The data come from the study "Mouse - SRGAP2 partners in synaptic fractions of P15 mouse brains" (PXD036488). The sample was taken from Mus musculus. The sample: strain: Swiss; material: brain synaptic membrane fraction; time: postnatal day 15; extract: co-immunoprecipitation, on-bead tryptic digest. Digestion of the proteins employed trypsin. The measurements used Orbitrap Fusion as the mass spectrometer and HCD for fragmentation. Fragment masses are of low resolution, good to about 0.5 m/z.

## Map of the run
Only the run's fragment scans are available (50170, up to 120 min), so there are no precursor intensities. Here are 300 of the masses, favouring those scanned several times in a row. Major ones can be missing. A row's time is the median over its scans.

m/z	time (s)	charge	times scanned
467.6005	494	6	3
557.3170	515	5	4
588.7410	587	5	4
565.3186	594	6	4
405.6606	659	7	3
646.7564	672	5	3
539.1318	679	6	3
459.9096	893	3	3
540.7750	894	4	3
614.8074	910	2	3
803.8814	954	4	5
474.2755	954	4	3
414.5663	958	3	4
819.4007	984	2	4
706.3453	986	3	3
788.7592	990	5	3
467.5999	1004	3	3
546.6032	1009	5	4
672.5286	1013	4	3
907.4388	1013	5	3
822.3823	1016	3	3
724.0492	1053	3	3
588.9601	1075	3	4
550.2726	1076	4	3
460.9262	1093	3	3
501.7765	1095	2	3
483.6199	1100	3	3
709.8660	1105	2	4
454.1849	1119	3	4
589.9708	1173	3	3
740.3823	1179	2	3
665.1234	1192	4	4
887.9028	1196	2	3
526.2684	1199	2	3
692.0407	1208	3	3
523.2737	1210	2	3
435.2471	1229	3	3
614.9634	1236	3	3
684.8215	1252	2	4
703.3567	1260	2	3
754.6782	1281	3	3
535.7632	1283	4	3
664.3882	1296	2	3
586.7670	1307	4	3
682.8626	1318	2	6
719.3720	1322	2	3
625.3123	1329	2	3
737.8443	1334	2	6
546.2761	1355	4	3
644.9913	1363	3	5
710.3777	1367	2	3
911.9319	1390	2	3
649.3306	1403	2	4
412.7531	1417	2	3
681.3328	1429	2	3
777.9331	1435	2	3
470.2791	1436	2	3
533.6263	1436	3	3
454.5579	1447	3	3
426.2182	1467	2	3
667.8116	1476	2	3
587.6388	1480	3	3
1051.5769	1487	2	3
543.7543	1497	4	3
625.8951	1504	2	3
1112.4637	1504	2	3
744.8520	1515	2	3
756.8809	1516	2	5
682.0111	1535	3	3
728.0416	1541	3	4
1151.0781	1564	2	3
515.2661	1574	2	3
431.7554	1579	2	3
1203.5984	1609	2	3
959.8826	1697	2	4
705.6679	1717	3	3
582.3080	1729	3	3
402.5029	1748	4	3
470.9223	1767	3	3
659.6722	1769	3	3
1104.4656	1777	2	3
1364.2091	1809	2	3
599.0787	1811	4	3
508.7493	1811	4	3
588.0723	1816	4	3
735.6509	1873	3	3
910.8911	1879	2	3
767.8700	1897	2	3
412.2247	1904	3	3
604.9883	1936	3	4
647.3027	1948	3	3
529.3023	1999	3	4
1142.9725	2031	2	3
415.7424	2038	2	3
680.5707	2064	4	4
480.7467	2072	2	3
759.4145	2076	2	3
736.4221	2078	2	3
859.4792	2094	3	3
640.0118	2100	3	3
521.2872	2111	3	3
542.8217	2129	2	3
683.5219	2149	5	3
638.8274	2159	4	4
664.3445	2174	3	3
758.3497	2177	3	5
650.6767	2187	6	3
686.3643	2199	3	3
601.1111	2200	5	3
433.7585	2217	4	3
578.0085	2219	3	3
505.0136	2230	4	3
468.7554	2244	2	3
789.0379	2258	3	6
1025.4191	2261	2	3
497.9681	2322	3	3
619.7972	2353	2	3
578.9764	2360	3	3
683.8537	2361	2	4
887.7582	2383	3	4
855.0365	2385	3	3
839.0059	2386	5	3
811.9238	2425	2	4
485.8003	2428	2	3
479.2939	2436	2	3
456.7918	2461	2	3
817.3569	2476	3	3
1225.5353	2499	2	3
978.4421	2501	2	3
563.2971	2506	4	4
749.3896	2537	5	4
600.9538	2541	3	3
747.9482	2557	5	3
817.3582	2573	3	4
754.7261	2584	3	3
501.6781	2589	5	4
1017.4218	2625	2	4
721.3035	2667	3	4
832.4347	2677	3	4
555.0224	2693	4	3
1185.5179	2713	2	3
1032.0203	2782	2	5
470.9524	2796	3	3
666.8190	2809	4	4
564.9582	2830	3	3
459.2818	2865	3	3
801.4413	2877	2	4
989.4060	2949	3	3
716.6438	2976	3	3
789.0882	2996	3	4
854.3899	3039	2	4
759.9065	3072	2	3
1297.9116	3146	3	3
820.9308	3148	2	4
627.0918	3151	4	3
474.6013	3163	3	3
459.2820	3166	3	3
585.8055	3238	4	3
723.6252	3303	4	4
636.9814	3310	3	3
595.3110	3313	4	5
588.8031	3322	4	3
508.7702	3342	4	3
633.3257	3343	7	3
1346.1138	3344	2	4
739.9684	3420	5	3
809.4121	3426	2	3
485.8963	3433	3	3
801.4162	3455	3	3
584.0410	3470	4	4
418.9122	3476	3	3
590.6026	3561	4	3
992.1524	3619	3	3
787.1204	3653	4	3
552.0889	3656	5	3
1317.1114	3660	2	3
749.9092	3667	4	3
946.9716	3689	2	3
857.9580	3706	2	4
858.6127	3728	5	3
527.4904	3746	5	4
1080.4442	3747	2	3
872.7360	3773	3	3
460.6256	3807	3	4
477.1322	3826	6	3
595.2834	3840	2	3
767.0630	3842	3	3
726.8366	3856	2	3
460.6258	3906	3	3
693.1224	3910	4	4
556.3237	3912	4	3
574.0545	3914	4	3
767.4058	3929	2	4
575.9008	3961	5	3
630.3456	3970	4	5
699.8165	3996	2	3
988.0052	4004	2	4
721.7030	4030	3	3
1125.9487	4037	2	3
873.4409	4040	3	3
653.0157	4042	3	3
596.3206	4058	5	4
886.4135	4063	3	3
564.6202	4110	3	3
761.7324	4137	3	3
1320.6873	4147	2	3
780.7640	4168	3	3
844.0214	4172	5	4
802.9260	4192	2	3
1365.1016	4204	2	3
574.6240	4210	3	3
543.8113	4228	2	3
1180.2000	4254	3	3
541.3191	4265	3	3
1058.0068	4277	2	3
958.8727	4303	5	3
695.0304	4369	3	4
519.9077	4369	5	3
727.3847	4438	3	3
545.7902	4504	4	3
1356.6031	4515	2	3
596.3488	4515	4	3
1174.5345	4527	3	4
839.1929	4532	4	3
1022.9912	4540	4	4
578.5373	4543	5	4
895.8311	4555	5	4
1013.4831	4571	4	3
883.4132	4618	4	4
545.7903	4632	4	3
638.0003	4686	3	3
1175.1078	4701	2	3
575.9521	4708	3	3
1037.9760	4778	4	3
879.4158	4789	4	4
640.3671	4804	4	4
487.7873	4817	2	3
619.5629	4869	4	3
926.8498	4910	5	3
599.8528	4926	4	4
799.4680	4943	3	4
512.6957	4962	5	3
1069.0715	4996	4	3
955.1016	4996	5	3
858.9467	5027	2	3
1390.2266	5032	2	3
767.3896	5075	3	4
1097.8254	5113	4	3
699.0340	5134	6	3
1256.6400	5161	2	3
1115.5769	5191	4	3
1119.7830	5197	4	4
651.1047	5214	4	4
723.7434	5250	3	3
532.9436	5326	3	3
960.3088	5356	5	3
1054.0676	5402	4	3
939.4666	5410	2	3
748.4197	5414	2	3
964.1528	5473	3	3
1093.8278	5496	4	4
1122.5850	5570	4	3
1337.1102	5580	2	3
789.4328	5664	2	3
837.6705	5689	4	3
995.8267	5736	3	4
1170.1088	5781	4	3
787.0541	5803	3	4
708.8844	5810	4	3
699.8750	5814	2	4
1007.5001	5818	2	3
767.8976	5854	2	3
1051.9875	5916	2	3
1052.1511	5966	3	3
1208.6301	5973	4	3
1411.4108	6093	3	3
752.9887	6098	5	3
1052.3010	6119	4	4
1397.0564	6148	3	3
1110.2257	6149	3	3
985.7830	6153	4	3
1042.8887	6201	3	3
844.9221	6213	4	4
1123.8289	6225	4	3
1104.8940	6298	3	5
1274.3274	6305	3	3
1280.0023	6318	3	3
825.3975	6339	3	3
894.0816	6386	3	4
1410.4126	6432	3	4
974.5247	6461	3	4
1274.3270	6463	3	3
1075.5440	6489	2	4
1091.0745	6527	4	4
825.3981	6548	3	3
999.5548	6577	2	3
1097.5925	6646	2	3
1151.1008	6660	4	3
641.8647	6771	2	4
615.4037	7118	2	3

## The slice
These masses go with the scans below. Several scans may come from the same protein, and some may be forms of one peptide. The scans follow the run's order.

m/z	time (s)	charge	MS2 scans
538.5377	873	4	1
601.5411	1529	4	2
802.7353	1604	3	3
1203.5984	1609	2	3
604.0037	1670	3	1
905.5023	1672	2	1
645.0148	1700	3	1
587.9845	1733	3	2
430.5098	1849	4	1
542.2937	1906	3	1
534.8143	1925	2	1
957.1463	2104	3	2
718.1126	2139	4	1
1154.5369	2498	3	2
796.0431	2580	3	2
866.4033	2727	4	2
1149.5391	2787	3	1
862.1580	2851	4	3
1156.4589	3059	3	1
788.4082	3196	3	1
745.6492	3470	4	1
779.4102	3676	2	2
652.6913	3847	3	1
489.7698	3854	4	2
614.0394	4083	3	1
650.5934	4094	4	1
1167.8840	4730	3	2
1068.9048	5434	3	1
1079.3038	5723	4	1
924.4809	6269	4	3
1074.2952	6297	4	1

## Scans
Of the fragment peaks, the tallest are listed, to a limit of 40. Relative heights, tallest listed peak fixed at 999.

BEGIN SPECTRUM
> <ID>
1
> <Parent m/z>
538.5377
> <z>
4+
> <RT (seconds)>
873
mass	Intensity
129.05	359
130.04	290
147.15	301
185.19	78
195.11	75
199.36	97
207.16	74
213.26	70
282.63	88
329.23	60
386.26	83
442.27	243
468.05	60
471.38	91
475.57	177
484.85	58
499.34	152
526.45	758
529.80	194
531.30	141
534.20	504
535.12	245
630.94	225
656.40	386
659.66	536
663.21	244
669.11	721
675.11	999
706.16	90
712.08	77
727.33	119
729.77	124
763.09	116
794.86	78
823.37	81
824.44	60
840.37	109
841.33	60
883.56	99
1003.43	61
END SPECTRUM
Assignments: 129.05: a1 or y1-18, 147.15: y1, 282.63: y5^2, 386.26: b4, 442.27: b8^2, 471.38: a5, 475.57: y12^3, 499.34: b5, 526.45: b10^2, 534.20: p-18^4, 656.40: b12^2, 669.11: b18^3, 727.33: b7, 729.77: b13^2, 794.86: b14^2, 823.37: y7-17, 840.37: y7, 841.33: y7 M+1, 883.56: b8, 1003.43: y8
Candidates: {"RASALIDRPAPYFERSSSK": "secure"}
Protein: Band 4.1-like protein 3 (Epb41l3, Q9WV92)

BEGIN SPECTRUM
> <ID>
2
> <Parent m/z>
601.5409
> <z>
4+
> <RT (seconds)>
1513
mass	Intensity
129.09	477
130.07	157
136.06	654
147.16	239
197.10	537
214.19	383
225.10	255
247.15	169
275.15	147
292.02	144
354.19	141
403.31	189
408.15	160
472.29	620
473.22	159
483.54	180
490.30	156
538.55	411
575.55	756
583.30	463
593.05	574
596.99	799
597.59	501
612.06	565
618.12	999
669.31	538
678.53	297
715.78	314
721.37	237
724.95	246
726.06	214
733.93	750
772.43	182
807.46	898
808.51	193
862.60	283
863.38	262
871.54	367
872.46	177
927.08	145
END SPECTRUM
Assignments: 129.09: y1-18, 136.06: imm. Y, 147.16: y1, 214.19: a2, 225.10: b2-17, 354.19: b3-17, 408.15: y4, 490.30: y9^2, 596.99: p-18^4, 612.06: y11^2, 669.31: y12^2, 678.53: y17^3, 721.37: y18^3, 724.95: y13-18^2, 733.93: y13^2, 772.43: b6-18, 807.46: y14^2, 862.60: y15-18^2, 871.54: y15^2
Candidates: {"QLEYQQFEDDKLSQRSSSSK": "secure"}
Protein: Band 4.1-like protein 3 (Epb41l3, Q9WV92)

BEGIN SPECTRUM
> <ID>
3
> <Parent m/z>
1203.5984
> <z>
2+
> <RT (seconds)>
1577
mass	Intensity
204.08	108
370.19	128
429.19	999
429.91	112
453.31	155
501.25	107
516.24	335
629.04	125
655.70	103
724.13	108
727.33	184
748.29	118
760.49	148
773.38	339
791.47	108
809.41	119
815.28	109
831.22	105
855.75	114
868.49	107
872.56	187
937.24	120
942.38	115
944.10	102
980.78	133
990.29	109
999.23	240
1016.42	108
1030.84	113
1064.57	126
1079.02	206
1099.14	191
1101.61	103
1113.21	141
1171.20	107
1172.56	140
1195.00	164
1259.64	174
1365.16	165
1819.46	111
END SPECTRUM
Assignments: 429.19: y5, 501.25: b4, 516.24: y6, 748.29: a7, 773.38: y9, 872.56: y10, 942.38: y11-17, 1259.64: b11
Candidates: {"SHFESSTVRVESTSVGSISPGGAK": "probable"}
Protein: Band 4.1-like protein 3 (Epb41l3, Q9WV92)

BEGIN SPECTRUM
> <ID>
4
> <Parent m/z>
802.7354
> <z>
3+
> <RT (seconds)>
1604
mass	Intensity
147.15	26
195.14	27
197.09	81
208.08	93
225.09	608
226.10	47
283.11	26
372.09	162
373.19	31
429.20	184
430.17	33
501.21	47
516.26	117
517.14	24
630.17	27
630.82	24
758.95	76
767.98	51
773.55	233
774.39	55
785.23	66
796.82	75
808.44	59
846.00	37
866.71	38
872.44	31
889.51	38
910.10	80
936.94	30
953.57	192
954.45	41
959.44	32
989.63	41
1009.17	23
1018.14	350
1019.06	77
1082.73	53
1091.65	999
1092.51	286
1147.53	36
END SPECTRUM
The same neutral mass as scan 3, in a different charge state and at about the same time. Recurring here: that scan's b4, y5, y6, y9 and y10.
Assignments: 147.15: y1, 197.09: a2, 208.08: b2-17, 225.09: b2, 372.09: b3, 373.19: b3 M+1, 429.20: y5, 430.17: y5 M+1, 501.21: b4, 516.26: y6, 517.14: y6 M+1, 758.95: b14-18^2, 773.55: y9, 774.39: y9 M+1, 796.82: p-18^3, 808.44: b15-18^2, 846.00: b16^2, 866.71: y18^2, 872.44: y10, 889.51: b17^2, 910.10: y19^2, 936.94: b18-18^2, 953.57: y20^2, 959.44: y11, 989.63: b19^2, 1009.17: y21-18^2, 1018.14: y21^2, 1082.73: y22-18^2, 1091.65: y22^2, 1147.53: y13
Candidates: {"SHFESSTVRVESTSVGSISPGGAK": "secure"}
Protein: Band 4.1-like protein 3 (Epb41l3, Q9WV92)

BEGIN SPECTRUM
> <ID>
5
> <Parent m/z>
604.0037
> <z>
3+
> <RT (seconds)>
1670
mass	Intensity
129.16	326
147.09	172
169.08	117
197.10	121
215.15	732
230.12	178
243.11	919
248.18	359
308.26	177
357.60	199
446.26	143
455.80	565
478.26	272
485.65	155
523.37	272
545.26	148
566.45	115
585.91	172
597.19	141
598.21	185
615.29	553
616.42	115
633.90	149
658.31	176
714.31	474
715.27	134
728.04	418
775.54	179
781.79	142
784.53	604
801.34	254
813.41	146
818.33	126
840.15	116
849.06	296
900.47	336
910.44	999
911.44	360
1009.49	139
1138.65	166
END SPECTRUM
Assignments: 129.16: y1-18, 147.09: y1, 215.15: a2, 230.12: y2-18, 243.11: b2, 248.18: y2, 308.26: y5^2, 357.60: y6^2, 455.80: y8^2, 478.26: y4, 485.65: y13^3, 523.37: y14^3, 566.45: y15^3, 597.19: y5-18, 615.29: y5, 616.42: y5 M+1, 633.90: y11^2, 658.31: b12-17^2 or b12-18^2, 714.31: y6, 715.27: y6 M+1, 728.04: y13^2, 775.54: y14-18^2, 781.79: b14^2, 784.53: y14^2, 801.34: b7, 813.41: y7, 840.15: y15-18^2, 849.06: y15^2, 900.47: b8, 910.44: y8, 911.44: y8 M+1, 1009.49: y9, 1138.65: y10
Candidates: {"LEISTKEVPVVHTETK": "secure"}
Protein: Band 4.1-like protein 3 (Epb41l3, Q9WV92)

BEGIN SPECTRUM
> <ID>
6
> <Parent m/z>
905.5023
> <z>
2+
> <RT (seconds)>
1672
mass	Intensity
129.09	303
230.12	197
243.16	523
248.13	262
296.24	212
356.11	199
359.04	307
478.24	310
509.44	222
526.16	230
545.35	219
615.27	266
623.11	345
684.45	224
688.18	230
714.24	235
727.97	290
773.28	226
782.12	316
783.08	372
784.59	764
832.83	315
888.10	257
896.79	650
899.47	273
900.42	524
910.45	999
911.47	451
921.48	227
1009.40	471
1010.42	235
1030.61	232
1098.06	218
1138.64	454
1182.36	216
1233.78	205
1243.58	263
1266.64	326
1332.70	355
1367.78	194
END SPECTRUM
The same neutral mass as scan 5, in a different charge state and at about the same time. The peaks in common include that scan's y4, y5, y6, y8, y9, y10, y13^2 and y14^2.
Assignments: 129.09: y1-18, 230.12: y2-18, 243.16: b2, 248.13: y2, 356.11: b3, 478.24: y4, 526.16: b5-18, 615.27: y5, 684.45: y12^2, 714.24: y6, 727.97: y13^2, 782.12: b14^2, 784.59: y14^2, 896.79: p-18^2, 900.42: b8, 910.45: y8, 911.47: y8 M+1, 1009.40: y9, 1010.42: y9 M+1, 1138.64: y10, 1266.64: y11, 1332.70: b12, 1367.78: y12
Candidates: {"LEISTKEVPVVHTETK": "secure"}
Protein: Band 4.1-like protein 3 (Epb41l3, Q9WV92)

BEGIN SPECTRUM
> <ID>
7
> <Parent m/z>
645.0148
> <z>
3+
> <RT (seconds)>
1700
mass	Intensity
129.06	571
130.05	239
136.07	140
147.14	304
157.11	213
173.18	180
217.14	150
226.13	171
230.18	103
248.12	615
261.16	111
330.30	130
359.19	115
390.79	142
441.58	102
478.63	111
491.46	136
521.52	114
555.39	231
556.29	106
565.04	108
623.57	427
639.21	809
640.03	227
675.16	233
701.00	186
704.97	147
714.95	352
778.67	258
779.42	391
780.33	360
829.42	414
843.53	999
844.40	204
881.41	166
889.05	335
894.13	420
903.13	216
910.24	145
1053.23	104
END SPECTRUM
Assignments: 129.06: a1 or y1-18, 147.14: y1, 226.13: a2, 230.18: y2-18, 248.12: y2, 359.19: y3-18, 555.39: b5, 556.29: b5 M+1, 639.21: p-18^3, 714.95: b13^2, 779.42: b14^2, 843.53: b15^2, 889.05: y16^2, 894.13: b16^2
Candidates: {"RPPGFSPFRSVTVQETK": "secure"}
Protein: Kininogen-1 (Kng1, O08677)

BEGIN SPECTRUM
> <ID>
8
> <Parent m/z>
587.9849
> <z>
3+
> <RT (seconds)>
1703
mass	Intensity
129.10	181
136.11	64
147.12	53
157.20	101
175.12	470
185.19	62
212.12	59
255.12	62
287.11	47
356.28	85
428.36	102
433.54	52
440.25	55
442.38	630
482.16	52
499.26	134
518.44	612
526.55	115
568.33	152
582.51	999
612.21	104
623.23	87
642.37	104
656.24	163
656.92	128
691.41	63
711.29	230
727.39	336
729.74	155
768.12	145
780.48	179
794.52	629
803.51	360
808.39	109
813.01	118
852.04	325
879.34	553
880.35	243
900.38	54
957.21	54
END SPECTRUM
Against scan 1, this peptide measures about 389.19 Da lighter. Shared peaks include scan 1's b5, b7, b8^2, b10^2, b12^2, b13^2 and b14^2.
Assignments: 129.10: a1, 136.11: imm. Y, 175.12: y1, 356.28: y5^2, 440.25: y7^2, 442.38: b8^2, 499.26: b5, 518.44: y8^2, 526.55: b10^2, 612.21: b6, 623.23: y10-18^2, 656.24: b12^2, 711.29: y5, 727.39: b7, 729.74: b13^2, 768.12: y13^2, 794.52: b14^2, 803.51: y14^2, 879.34: y7, 880.35: y7 M+1
Candidates: {"RASALIDRPAPYFER": "secure"}
Protein: Band 4.1-like protein 3 (Epb41l3, Q9WV92)

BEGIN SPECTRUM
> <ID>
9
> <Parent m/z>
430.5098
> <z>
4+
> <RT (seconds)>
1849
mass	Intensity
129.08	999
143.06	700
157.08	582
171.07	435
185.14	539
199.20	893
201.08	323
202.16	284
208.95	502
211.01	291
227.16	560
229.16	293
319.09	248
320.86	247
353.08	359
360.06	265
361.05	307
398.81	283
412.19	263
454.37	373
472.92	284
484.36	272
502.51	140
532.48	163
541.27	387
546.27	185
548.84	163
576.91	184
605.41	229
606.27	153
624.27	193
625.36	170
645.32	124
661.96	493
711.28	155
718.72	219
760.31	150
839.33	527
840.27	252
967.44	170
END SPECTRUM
Assignments: 129.08: y1-18, 143.06: a2, 171.07: b2, 319.09: y3, 484.36: y10^2, 548.84: y11^2 or b11^2, 605.41: y12^2 or b6-18, 624.27: y6, 661.96: y13^2, 711.28: y7, 718.72: y14^2, 839.33: y9, 840.27: y9 M+1, 967.44: y10
Candidates: {"VALLLLEKGASPHATAK": "secure"}
Protein: Ankyrin-2 (Ank2, Q8C8R3)

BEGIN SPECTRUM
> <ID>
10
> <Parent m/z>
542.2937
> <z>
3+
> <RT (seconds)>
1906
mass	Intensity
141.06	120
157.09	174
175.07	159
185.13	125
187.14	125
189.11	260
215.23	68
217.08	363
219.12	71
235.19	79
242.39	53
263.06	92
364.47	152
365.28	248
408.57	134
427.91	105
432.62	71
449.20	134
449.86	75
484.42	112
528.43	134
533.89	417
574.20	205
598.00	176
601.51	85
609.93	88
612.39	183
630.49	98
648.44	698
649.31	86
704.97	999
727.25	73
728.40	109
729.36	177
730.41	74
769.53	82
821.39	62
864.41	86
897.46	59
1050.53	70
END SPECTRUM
Assignments: 157.09: y1-18, 175.07: y1, 189.11: a2, 217.08: b2, 427.91: y7^2, 432.62: y11^3, 484.42: y4, 533.89: y9^2, 598.00: y10^2, 648.44: y11^2, 704.97: y12^2, 769.53: y13^2
Candidates: {"SEITQPDRDVPLVR": "secure"}
Protein: Tau-tubulin kinase 2 (Ttbk2, Q3UVR3)

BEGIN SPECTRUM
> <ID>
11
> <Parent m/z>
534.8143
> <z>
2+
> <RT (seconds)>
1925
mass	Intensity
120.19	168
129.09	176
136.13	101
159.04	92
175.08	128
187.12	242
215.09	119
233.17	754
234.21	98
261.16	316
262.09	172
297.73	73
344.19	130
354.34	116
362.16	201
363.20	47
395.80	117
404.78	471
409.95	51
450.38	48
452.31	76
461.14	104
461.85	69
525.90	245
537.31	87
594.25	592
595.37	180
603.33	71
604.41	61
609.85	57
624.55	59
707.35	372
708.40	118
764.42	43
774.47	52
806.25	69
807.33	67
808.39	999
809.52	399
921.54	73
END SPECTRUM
Assignments: 175.08: y1, 233.17: a2, 261.16: b2, 297.73: y5^2, 344.19: b3-18, 354.34: y6^2, 362.16: b3, 363.20: b3 M+1, 395.80: y7-18^2, 404.78: y7^2, 450.38: y3, 452.31: y8-18^2, 461.14: y8^2, 525.90: p-18^2, 537.31: y4, 594.25: y5, 595.37: y5 M+1, 707.35: y6, 708.40: y6 M+1, 808.39: y7, 809.52: y7 M+1, 921.54: y8
Candidates: {"FLTLGSKFR": "secure"}
Protein: Band 4.1-like protein 3 (Epb41l3, Q9WV92) (or a close relative)

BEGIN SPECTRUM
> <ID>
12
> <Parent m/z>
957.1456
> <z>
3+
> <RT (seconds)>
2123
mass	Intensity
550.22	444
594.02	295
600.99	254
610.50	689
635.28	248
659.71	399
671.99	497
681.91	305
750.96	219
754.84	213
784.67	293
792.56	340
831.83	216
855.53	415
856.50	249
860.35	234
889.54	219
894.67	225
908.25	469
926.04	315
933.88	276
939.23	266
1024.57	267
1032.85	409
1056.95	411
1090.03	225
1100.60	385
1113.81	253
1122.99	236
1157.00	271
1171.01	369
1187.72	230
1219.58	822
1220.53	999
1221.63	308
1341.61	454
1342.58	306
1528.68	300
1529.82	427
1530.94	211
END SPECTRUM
Assignments: 550.22: b10^2, 610.50: y11^2, 635.28: y6, 855.53: b8, 856.50: b8 M+1, 939.23: b17^2, 1157.00: y21-17^2 or y21-18^2, 1219.58: y11, 1341.61: b12, 1342.58: b12 M+1, 1528.68: y14
Candidates: {"LAARQEDAPM[Oxidation]IEPLVPEETKQSSGEK": "probable"}
Protein: Band 4.1-like protein 3 (Epb41l3, Q9WV92)

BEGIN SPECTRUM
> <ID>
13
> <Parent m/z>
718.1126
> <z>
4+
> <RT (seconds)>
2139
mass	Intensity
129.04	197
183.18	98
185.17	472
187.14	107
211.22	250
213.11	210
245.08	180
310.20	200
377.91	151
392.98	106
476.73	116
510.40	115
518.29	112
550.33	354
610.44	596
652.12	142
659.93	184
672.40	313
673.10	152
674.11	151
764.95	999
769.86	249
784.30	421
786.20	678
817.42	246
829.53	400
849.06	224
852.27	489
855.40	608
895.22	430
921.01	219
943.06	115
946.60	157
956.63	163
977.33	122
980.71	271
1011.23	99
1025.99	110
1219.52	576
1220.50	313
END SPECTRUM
The same neutral mass as scan 12, in a different charge state and at about the same time. Recurring here: that scan's b8, b10^2, y11 and y11^2.
Assignments: 129.04: y1-18, 185.17: b2, 392.98: b7^2, 476.73: b9^2, 510.40: y14^3, 550.33: b10^2, 610.44: y11^2, 659.93: y12^2, 672.40: y18^3, 764.95: y14^2, 784.30: b7, 829.53: y15^2, 855.40: b8, 1219.52: y11, 1220.50: y11 M+1
Candidates: {"LAARQEDAPM[Oxidation]IEPLVPEETKQSSGEK": "probable"}
Protein: Band 4.1-like protein 3 (Epb41l3, Q9WV92)

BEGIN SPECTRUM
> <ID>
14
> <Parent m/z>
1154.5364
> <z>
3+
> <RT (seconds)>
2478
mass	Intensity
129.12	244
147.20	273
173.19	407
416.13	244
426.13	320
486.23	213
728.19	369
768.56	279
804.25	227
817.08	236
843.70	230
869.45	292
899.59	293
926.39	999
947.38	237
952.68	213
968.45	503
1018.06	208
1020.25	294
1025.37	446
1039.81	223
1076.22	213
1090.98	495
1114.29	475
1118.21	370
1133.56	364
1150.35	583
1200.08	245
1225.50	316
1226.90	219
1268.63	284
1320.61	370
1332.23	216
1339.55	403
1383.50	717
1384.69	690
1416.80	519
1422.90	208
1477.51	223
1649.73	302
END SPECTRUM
Assignments: 129.12: y1-18, 147.20: y1, 173.19: a2, 416.13: a5, 426.13: b5-18, 768.56: y7, 869.45: y8, 926.39: y9, 947.38: b17^2, 1025.37: y10, 1039.81: b19^2, 1225.50: y12, 1268.63: b24^2, 1339.55: b13, 1383.50: y14, 1384.69: y14 M+1, 1416.80: y26^2, 1649.73: b15
Candidates: {"SLDGASVSENHEIYM[Oxidation]KDSVSAAEVGTGQYATTK": "probable"}
Protein: Band 4.1-like protein 3 (Epb41l3, Q9WV92)

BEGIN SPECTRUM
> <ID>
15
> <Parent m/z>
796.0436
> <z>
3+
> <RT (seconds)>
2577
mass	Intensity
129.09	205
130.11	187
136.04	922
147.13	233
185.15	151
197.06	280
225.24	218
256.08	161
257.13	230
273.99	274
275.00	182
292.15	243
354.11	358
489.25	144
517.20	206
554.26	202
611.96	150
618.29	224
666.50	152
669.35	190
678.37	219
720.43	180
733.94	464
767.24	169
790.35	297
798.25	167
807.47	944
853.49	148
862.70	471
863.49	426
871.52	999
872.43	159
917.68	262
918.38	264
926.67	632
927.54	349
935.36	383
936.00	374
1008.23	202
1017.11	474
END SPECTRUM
Compared with scan 2, this peptide measures about 17.03 Da lighter. Shared peaks include scan 2's y1, y11^2, y12^2, y13^2, y14^2, y15^2 and y17^3.
Assignments: 129.09: y1-18, 136.04: imm. Y, 147.13: y1, 197.06: a2, 225.24: b2, 354.11: b3, 489.25: a4, 517.20: b4, 554.26: y10^2, 611.96: y11^2, 669.35: y12^2, 678.37: y17^3, 733.94: y13^2, 790.35: p-18^3, 807.47: y14^2, 871.52: y15^2, 935.36: y16^2, 1017.11: y17^2
Candidates: {"[Gln->pyro-Glu]-QLEYQQFEDDKLSQRSSSSK": "secure"}
Protein: Band 4.1-like protein 3 (Epb41l3, Q9WV92)

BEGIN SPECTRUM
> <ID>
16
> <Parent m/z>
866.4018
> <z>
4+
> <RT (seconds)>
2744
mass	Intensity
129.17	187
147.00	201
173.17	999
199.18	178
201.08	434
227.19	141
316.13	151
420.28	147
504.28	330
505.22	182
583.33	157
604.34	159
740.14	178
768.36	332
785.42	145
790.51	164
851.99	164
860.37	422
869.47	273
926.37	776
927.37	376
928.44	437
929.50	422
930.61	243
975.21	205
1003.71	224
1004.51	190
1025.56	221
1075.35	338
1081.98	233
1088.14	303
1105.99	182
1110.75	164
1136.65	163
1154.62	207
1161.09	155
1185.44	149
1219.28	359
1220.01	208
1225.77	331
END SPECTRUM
Relative to scan 14, this peptide measures about 0.99 Da heavier. The peaks in common include that scan's y1, y7, y8, y9, y10 and y12.
Assignments: 129.17: y1-18, 147.00: y1, 173.17: a2, 201.08: b2, 316.13: b3, 420.28: y4, 583.33: y5, 768.36: y7, 785.42: y16^2, 869.47: y8, 926.37: y9, 927.37: y9 M+1, 1025.56: y10, 1088.14: y31^3, 1136.65: y11-18, 1154.62: y11, 1219.28: b23^2, 1225.77: y12
Candidates: {"SLDGASVSEN[Deamidated]HEIYM[Oxidation]KDSVSAAEVGTGQYATTK": "favoured"}
Protein: Band 4.1-like protein 3 (Epb41l3, Q9WV92), if the peptide is right

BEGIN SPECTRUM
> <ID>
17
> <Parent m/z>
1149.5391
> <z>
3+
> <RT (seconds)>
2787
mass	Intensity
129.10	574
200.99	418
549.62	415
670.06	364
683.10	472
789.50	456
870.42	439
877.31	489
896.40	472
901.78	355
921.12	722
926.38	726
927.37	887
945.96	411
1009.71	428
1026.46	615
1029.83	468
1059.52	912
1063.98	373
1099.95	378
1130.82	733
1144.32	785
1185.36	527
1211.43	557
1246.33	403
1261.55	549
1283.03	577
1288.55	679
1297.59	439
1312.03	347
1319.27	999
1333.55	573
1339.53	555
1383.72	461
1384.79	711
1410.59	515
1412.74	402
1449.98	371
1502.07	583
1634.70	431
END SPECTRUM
Assignments: 129.10: y1-18, 200.99: b2, 870.42: y8, 927.37: y9, 1026.46: y10, 1211.43: b23^2, 1297.59: y13, 1339.53: b13 or b26^2, 1384.79: y14, 1502.07: y28^2
Candidates: {"SLDGASVSENHEIYMKDSVSAAEVGTGQ[Deamidated]YATTK": "favoured", "SLDGASVSENHEIYMKDSVSAAEVGTGQYATTK isolated at M+1": "outside chance"}
The extra dalton could be deamidation or an isotope peak.
Protein: Band 4.1-like protein 3 (Epb41l3, Q9WV92), if the peptide is right

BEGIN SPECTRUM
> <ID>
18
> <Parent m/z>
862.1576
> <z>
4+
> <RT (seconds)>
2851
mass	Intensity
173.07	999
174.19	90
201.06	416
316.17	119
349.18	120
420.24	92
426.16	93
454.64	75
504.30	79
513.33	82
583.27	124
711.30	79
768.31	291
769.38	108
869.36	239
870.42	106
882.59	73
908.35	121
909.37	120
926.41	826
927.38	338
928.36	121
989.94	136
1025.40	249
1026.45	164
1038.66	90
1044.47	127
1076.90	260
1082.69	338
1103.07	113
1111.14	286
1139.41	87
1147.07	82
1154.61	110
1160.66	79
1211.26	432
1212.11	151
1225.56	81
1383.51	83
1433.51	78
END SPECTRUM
Relative to scan 14, the neutral mass is about 15.99 Da lighter. Shared peaks include scan 14's y7, y8, y9, y10, y12 and y14.
Assignments: 173.07: a2, 201.06: b2, 316.17: b3, 349.18: y3, 420.24: y4, 426.16: b5-18, 454.64: y9-18^2, 504.30: y10-18^2, 513.33: y10^2 or b6-18, 583.27: y5, 711.30: y6, 768.31: y7, 769.38: y7 M+1, 869.36: y8, 870.42: y8 M+1, 908.35: y9-18, 926.41: y9, 927.38: y9 M+1, 1025.40: y10, 1026.45: y10 M+1, 1044.47: y30^3, 1082.69: y31^3, 1111.14: b21^2, 1154.61: y11, 1211.26: b23^2, 1225.56: y12, 1383.51: y14
Candidates: {"SLDGASVSENHEIYMKDSVSAAEVGTGQYATTK": "probable"}
Protein: Band 4.1-like protein 3 (Epb41l3, Q9WV92)

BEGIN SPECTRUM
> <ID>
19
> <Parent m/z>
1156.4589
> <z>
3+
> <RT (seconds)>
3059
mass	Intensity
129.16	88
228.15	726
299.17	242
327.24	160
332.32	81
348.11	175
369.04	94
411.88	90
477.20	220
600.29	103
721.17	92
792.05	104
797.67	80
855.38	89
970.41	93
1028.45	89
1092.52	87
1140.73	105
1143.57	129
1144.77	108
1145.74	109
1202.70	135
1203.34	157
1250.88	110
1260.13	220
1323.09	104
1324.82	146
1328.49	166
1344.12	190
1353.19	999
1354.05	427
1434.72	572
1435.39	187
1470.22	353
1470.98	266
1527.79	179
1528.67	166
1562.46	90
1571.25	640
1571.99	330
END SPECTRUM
Assignments: 129.16: y1-18, 228.15: b3, 299.17: a4, 327.24: b4, 348.11: y3, 477.20: y4, 600.29: b7, 721.17: y6, 1202.70: y21^2, 1260.13: y22^2, 1324.82: y23^2, 1328.49: y11, 1344.12: y24-18^2, 1353.19: y24^2, 1434.72: y25^2, 1470.22: y26^2, 1527.79: y27^2, 1571.25: y28^2
Candidates: {"GGLVSDAYGEDDFSRPGGDEDGYEEEEDENSK": "probable"}
Protein: SAP30-binding protein (Sap30bp, Q02614)

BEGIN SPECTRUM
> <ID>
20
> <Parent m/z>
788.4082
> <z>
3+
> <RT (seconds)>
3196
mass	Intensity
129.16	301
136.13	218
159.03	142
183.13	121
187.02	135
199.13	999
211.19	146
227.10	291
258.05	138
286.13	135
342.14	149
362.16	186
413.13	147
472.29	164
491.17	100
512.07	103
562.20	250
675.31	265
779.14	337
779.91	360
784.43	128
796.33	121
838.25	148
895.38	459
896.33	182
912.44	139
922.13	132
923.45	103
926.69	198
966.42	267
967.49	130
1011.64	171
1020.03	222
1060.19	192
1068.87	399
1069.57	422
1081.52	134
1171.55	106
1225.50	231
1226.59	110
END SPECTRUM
Assignments: 136.13: imm. Y, 199.13: a2, 227.10: b2, 258.05: y2-17, 342.14: b3, 362.16: y3, 413.13: b4, 491.17: y4, 562.20: y5, 675.31: y6, 838.25: y7, 895.38: y8, 896.33: y8 M+1, 926.69: y18^2, 966.42: y9, 967.49: y9 M+1, 1011.64: y20^2, 1060.19: y21-18^2, 1068.87: y21^2, 1081.52: y10, 1225.50: y12, 1226.59: y12 M+1
Candidates: {"IIDAVKAGLEQGSDAGYLAESQK": "secure"}
Protein: Trifunctional enzyme subunit alpha, mitochondrial (Hadha, Q8BMS1)

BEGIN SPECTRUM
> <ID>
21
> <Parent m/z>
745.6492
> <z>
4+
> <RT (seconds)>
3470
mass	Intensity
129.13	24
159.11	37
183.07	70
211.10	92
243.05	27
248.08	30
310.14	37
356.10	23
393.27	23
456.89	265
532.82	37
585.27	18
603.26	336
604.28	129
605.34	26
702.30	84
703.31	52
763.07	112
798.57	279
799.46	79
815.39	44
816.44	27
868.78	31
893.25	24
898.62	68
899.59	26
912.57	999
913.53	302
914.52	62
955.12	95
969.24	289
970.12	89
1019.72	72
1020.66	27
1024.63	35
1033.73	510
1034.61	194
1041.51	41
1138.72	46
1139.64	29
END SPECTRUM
Assignments: 129.13: y1-18, 183.07: b2-18, 248.08: y2, 456.89: y8^2, 585.27: b6, 603.26: y5, 604.28: y5 M+1, 702.30: y6, 763.07: b14^2, 798.57: b15^2, 815.39: y7, 816.44: y7 M+1, 912.57: b17^2 or y8, 969.24: b18^2, 1033.73: b19^2, 1041.51: y9, 1138.72: b21^2
Candidates: {"LSTSPVRLAARQEDAPMIEPLVPEETK isolated at M+2": "probable"}
Protein: Band 4.1-like protein 3 (Epb41l3, Q9WV92)

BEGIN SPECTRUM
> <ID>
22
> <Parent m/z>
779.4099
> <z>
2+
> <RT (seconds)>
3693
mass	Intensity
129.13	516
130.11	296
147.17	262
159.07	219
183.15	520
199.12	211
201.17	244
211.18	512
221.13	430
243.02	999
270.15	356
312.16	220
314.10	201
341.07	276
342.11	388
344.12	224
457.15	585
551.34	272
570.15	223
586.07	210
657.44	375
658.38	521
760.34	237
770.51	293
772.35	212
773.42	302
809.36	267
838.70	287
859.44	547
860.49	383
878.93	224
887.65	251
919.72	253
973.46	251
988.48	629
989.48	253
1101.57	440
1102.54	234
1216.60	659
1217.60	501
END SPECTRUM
Assignments: 129.13: y1-18, 147.17: y1, 243.02: b2, 314.10: a3, 342.11: b3, 457.15: b4, 551.34: y9^2, 570.15: b5, 657.44: y5, 658.38: y11^2, 770.51: p-18^2, 772.35: y6, 859.44: y7, 860.49: y7 M+1, 988.48: y8, 989.48: y8 M+1, 1101.57: y9, 1102.54: y9 M+1, 1216.60: y10, 1217.60: y10 M+1
Candidates: {"[Acetyl]-AEVDLESDQIRLK": "secure"}
Protein: Cyclin-dependent kinase 10 (Cdk10, Q3UMM4)

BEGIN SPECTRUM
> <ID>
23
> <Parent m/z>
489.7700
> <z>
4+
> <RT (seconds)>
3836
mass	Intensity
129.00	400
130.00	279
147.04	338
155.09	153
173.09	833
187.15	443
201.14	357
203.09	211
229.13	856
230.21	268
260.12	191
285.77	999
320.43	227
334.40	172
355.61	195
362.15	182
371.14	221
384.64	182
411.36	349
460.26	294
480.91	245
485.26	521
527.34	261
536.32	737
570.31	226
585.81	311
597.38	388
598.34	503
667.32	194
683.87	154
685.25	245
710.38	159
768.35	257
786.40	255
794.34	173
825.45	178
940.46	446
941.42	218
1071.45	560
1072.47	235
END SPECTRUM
Assignments: 129.00: y1-18, 147.04: y1, 187.15: a2, 260.12: y2, 355.61: y6^2, 371.14: b3, 460.26: y4, 485.26: b4, 527.34: y9-18^2 or b14-18^3, 536.32: y9^2, 570.31: a5, 585.81: y10^2, 597.38: y5, 598.34: b5, 667.32: b6-18, 685.25: b6, 710.38: y6, 768.35: b7-18, 786.40: b7, 825.45: y7, 940.46: y8, 941.42: y8 M+1, 1071.45: y9, 1072.47: y9 M+1
Candidates: {"TLRNLSTVMDDIHTVLK": "secure"}
Protein: Cell division cycle and apoptosis regulator protein 1 (Ccar1, Q8CH18)

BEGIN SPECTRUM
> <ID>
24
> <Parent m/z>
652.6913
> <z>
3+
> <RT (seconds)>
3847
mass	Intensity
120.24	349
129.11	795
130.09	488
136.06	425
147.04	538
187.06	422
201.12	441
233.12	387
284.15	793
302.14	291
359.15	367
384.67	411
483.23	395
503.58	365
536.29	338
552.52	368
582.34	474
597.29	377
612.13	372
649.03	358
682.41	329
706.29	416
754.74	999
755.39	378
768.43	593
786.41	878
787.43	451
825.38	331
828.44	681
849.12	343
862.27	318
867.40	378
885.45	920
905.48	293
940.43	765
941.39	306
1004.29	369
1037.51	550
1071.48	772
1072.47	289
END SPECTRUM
Same neutral mass as scan 23, at another charge and at about the same time. The peaks in common include scan 23's b7, y1, y5, y7, y8, y9 and y9^2.
Assignments: 147.04: y1, 187.06: a2, 359.15: y3, 536.29: y9^2, 597.29: y5, 786.41: b7, 787.43: b7 M+1, 825.38: y7, 849.12: b15^2, 885.45: b8, 905.48: b16^2, 940.43: y8, 941.39: y8 M+1, 1071.48: y9, 1072.47: y9 M+1
Candidates: {"TLRNLSTVMDDIHTVLK": "secure"}
Protein: Cell division cycle and apoptosis regulator protein 1 (Ccar1, Q8CH18)

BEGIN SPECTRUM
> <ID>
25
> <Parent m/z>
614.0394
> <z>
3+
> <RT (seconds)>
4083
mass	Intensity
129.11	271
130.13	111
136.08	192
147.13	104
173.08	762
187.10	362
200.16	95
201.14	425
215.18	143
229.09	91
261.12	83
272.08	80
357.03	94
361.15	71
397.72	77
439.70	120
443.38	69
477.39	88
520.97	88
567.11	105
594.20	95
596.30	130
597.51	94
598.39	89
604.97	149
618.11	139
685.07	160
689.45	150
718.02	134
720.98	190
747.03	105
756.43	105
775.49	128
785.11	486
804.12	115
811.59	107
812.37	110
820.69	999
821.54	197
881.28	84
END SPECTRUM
Assignments: 129.11: y1-18, 147.13: y1, 173.08: a2, 201.14: b2, 272.08: b3, 361.15: y3, 443.38: a6, 720.98: y13^2, 756.43: y14^2 or y7-18, 785.11: y15^2, 811.59: y16-18^2, 820.69: y16^2
Candidates: {"SLAGAAQILLKGAERLTK": "probable"}
Protein: Mediator of RNA polymerase II transcription subunit 17 (Med17, Q8VCD5)

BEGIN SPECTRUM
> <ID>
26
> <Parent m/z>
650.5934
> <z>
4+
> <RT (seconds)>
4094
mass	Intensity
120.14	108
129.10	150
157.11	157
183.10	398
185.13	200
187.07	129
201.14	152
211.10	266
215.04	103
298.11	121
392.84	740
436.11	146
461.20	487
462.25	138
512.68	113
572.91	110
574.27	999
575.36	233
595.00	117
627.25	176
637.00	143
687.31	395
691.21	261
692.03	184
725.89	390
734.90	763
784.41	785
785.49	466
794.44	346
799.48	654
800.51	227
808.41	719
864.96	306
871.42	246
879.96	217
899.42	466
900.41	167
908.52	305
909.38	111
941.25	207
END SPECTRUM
Assignments: 120.14: imm. F, 157.11: a2, 185.13: b2, 298.11: b6^2, 392.84: y7^2, 436.11: y8^2, 461.20: y4, 462.25: y4 M+1, 574.27: y5, 575.36: y5 M+1, 687.31: y6, 691.21: b13^2, 725.89: b14-18^2, 734.90: b14^2, 784.41: y7, 785.49: y7 M+1, 799.48: b15-18^2, 808.41: b15^2, 864.96: b16^2, 871.42: y8, 899.42: b17-18^2, 908.52: b17^2
Candidates: {"LAADSHLSRSVEDSFLSPIISQAR": "probable"}
Protein: Tau-tubulin kinase 2 (Ttbk2, Q3UVR3)

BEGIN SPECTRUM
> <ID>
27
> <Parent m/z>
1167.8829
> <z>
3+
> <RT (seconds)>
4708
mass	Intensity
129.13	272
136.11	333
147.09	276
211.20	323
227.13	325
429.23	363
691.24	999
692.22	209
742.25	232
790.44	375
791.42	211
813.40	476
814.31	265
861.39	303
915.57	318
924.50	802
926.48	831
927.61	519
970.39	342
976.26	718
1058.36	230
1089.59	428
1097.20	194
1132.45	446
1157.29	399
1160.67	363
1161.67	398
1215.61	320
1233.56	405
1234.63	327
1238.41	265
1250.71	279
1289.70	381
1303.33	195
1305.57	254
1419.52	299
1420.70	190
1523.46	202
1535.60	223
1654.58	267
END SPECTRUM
Assignments: 129.13: y1-18, 136.11: imm. Y, 147.09: y1, 691.24: y7, 692.22: y7 M+1, 742.25: b7, 790.44: y8, 791.42: y8 M+1, 813.40: b8, 814.31: b8 M+1, 861.39: y9, 924.50: y19^2, 926.48: b9, 927.61: b9 M+1, 976.26: y10, 1058.36: y11-17, 1089.59: b10, 1132.45: y12, 1160.67: b11, 1233.56: y13, 1234.63: y13 M+1, 1289.70: b12, 1419.52: y15, 1420.70: y15 M+1, 1654.58: b15
Candidates: {"KNVLSSLAIYAEYSDPESDGETGVDAVGGATEEK": "probable"}
Protein: SAP30-binding protein (Sap30bp, Q02614)

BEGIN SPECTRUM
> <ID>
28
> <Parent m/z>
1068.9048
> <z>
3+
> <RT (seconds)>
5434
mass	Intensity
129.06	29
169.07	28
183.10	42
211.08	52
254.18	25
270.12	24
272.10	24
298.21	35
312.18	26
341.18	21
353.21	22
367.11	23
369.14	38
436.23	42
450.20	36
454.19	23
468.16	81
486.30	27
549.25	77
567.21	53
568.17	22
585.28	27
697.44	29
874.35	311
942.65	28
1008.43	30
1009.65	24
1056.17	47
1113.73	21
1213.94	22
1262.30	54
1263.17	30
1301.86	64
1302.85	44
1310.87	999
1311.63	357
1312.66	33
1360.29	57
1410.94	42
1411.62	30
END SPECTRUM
Assignments: 254.18: b3-18, 272.10: b3, 468.16: b5-18, 486.30: b5, 585.28: b6, 874.35: y23^3, 942.65: y16^2, 1056.17: y18^2, 1213.94: y21^2, 1262.30: y22^2, 1301.86: y23-18^2, 1310.87: y23^2, 1360.29: y24^2, 1410.94: y25^2
Candidates: {"VATLTVPPAEDVQPSAQQLELLELEMRAR": "probable"}
Protein: Caspase activity and apoptosis inhibitor 1 (Caap1, Q8VDY9)

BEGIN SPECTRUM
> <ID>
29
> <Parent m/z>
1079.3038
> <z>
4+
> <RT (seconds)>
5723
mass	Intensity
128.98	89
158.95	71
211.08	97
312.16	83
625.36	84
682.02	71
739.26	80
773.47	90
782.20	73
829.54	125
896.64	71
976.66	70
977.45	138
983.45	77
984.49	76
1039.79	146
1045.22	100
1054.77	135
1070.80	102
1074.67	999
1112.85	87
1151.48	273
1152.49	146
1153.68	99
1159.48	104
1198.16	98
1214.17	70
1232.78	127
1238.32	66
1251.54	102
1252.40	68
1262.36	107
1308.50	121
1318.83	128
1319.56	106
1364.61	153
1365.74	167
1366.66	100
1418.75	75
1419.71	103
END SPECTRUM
Assignments: 128.98: y1-18, 158.95: imm. W, 625.36: b12^2, 682.02: b13^2, 739.26: y14^2 or b21-17^3, 782.20: b15^2, 896.64: b25^3, 977.45: y8, 983.45: b27^3, 1112.85: y31^3, 1151.48: y10, 1152.49: y10 M+1, 1251.54: b36^3, 1262.36: y23^2, 1318.83: y24^2, 1364.61: y13, 1418.75: y26^2
Candidates: {"QSSGEKLMDGSEILSLLESARKPTEFIGGVSSTTQSWVQK isolated at M+3": "probable"}
Protein: Band 4.1-like protein 3 (Epb41l3, Q9WV92)

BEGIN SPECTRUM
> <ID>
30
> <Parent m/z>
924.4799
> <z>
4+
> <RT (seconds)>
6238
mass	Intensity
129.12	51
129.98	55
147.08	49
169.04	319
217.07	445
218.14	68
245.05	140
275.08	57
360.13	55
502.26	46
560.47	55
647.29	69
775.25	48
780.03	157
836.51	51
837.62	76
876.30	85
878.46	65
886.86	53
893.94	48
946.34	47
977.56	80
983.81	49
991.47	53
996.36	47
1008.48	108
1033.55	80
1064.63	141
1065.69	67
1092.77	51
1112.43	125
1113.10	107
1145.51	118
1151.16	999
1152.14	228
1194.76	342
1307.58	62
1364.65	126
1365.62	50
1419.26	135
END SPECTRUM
Assignments: 129.98: y1-17, 147.08: y1, 217.07: a2, 245.05: b2, 275.08: y2, 360.13: b3, 647.29: y5, 775.25: y6, 876.30: y7, 946.34: b9, 977.56: y8, 983.81: y27^3, 1064.63: y29^3 or y9, 1112.43: y31^3, 1151.16: y32^3, 1194.76: b22^2, 1307.58: y12, 1364.65: y13, 1365.62: y13 M+1
Candidates: {"LMDGSEILSLLESARKPTEFIGGVSSTTQSWVQK": "probable"}
Protein: Band 4.1-like protein 3 (Epb41l3, Q9WV92)

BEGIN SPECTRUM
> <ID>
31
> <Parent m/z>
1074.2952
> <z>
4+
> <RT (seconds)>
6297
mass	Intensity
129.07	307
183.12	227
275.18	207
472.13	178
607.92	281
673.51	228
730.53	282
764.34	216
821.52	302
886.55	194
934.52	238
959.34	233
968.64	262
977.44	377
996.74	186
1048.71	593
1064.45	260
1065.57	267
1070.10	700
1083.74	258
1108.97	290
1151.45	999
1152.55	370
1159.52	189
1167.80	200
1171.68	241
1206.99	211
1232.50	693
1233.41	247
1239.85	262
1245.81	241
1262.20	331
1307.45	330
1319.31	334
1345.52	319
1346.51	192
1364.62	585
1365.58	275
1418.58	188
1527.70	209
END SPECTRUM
Against scan 30, the neutral mass is about 599.26 Da heavier. Shared peaks include that scan's y2, y8, y12 and y13. Shifted by that mass: that scan's b3 to 959.34 (b9 here).
Assignments: 129.07: y1-18, 275.18: y2, 472.13: b5, 673.51: b13^2, 886.55: b17^2, 959.34: b9, 977.44: y8, 996.74: b28^3, 1048.71: b30^3, 1064.45: y9, 1070.10: p-18^4, 1151.45: y10, 1152.55: y10 M+1, 1232.50: b12 or y34^3, 1245.81: b36^3, 1262.20: y23^2, 1307.45: y12, 1345.52: b13, 1346.51: b13 M+1, 1364.62: y13, 1365.58: y13 M+1, 1418.58: y26^2, 1527.70: b15-18
Candidates: {"[Gln->pyro-Glu]-QSSGEKLMDGSEILSLLESARKPTEFIGGVSSTTQSWVQK": "probable"}
Protein: Band 4.1-like protein 3 (Epb41l3, Q9WV92)

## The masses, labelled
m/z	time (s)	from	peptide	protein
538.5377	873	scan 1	RASALIDRPAPYFERSSSK	Epb41l3
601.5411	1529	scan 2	QLEYQQFEDDKLSQRSSSSK	Epb41l3
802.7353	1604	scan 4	SHFESSTVRVESTSVGSISPGGAK	Epb41l3
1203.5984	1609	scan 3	SHFESSTVRVESTSVGSISPGGAK	Epb41l3
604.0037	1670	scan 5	LEISTKEVPVVHTETK	Epb41l3
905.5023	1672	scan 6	LEISTKEVPVVHTETK	Epb41l3
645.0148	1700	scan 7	RPPGFSPFRSVTVQETK	Kng1
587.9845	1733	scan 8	RASALIDRPAPYFER	Epb41l3
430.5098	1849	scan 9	VALLLLEKGASPHATAK	Ank2
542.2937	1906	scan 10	SEITQPDRDVPLVR	Ttbk2
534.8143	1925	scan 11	FLTLGSKFR	Epb41l3 (or a close relative)
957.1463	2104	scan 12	LAARQEDAPM[Oxidation]IEPLVPEETKQSSGEK	Epb41l3
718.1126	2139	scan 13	LAARQEDAPM[Oxidation]IEPLVPEETKQSSGEK	Epb41l3
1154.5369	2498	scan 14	SLDGASVSENHEIYM[Oxidation]KDSVSAAEVGTGQYATTK	Epb41l3
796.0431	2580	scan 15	[Gln->pyro-Glu]-QLEYQQFEDDKLSQRSSSSK	Epb41l3
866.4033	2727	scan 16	SLDGASVSEN[Deamidated]HEIYM[Oxidation]KDSVSAAEVGTGQYATTK (uncertain)	Epb41l3, if the peptide is right
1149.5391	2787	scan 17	SLDGASVSENHEIYMKDSVSAAEVGTGQ[Deamidated]YATTK (uncertain)	Epb41l3, if the peptide is right
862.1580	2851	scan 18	SLDGASVSENHEIYMKDSVSAAEVGTGQYATTK	Epb41l3
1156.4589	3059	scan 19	GGLVSDAYGEDDFSRPGGDEDGYEEEEDENSK	Sap30bp
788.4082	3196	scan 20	IIDAVKAGLEQGSDAGYLAESQK	Hadha
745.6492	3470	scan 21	LSTSPVRLAARQEDAPMIEPLVPEETK isolated at M+2	Epb41l3
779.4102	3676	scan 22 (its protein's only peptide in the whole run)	[Acetyl]-AEVDLESDQIRLK	Cdk10 (rests on one peptide)
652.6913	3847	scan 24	TLRNLSTVMDDIHTVLK	Ccar1
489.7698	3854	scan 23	TLRNLSTVMDDIHTVLK	Ccar1
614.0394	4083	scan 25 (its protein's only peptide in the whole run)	SLAGAAQILLKGAERLTK	Med17 (rests on one peptide)
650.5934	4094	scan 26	LAADSHLSRSVEDSFLSPIISQAR	Ttbk2
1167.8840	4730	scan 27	KNVLSSLAIYAEYSDPESDGETGVDAVGGATEEK	Sap30bp
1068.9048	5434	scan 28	VATLTVPPAEDVQPSAQQLELLELEMRAR	Caap1
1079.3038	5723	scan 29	QSSGEKLMDGSEILSLLESARKPTEFIGGVSSTTQSWVQK isolated at M+3	Epb41l3
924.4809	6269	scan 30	LMDGSEILSLLESARKPTEFIGGVSSTTQSWVQK	Epb41l3
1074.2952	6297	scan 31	[Gln->pyro-Glu]-QSSGEKLMDGSEILSLLESARKPTEFIGGVSSTTQSWVQK	Epb41l3

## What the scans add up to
- Scans 1, 2, 3, 4, 5, 6, 8, 11, 12, 13, 14, 15, 18, 21, 29, 30 and 31: 11 peptides of Band 4.1-like protein 3 (Epb41l3, Q9WV92). These scans cover residues 84-103, 407-415, 426-444, 451-483, 598-664 and 786-825 of its 929 residues. 1 of the peptides could also come from a close relative. Scans 16 and 17 may belong here too.
- Scans 10 and 26: 2 peptides of Tau-tubulin kinase 2 (Ttbk2, Q3UVR3). These scans cover residues 428-441 and 1025-1048 of its 1243 residues.
- Scans 19 and 27: 2 peptides of SAP30-binding protein (Sap30bp, Q02614). These scans cover residues 5-70 of its 308 residues.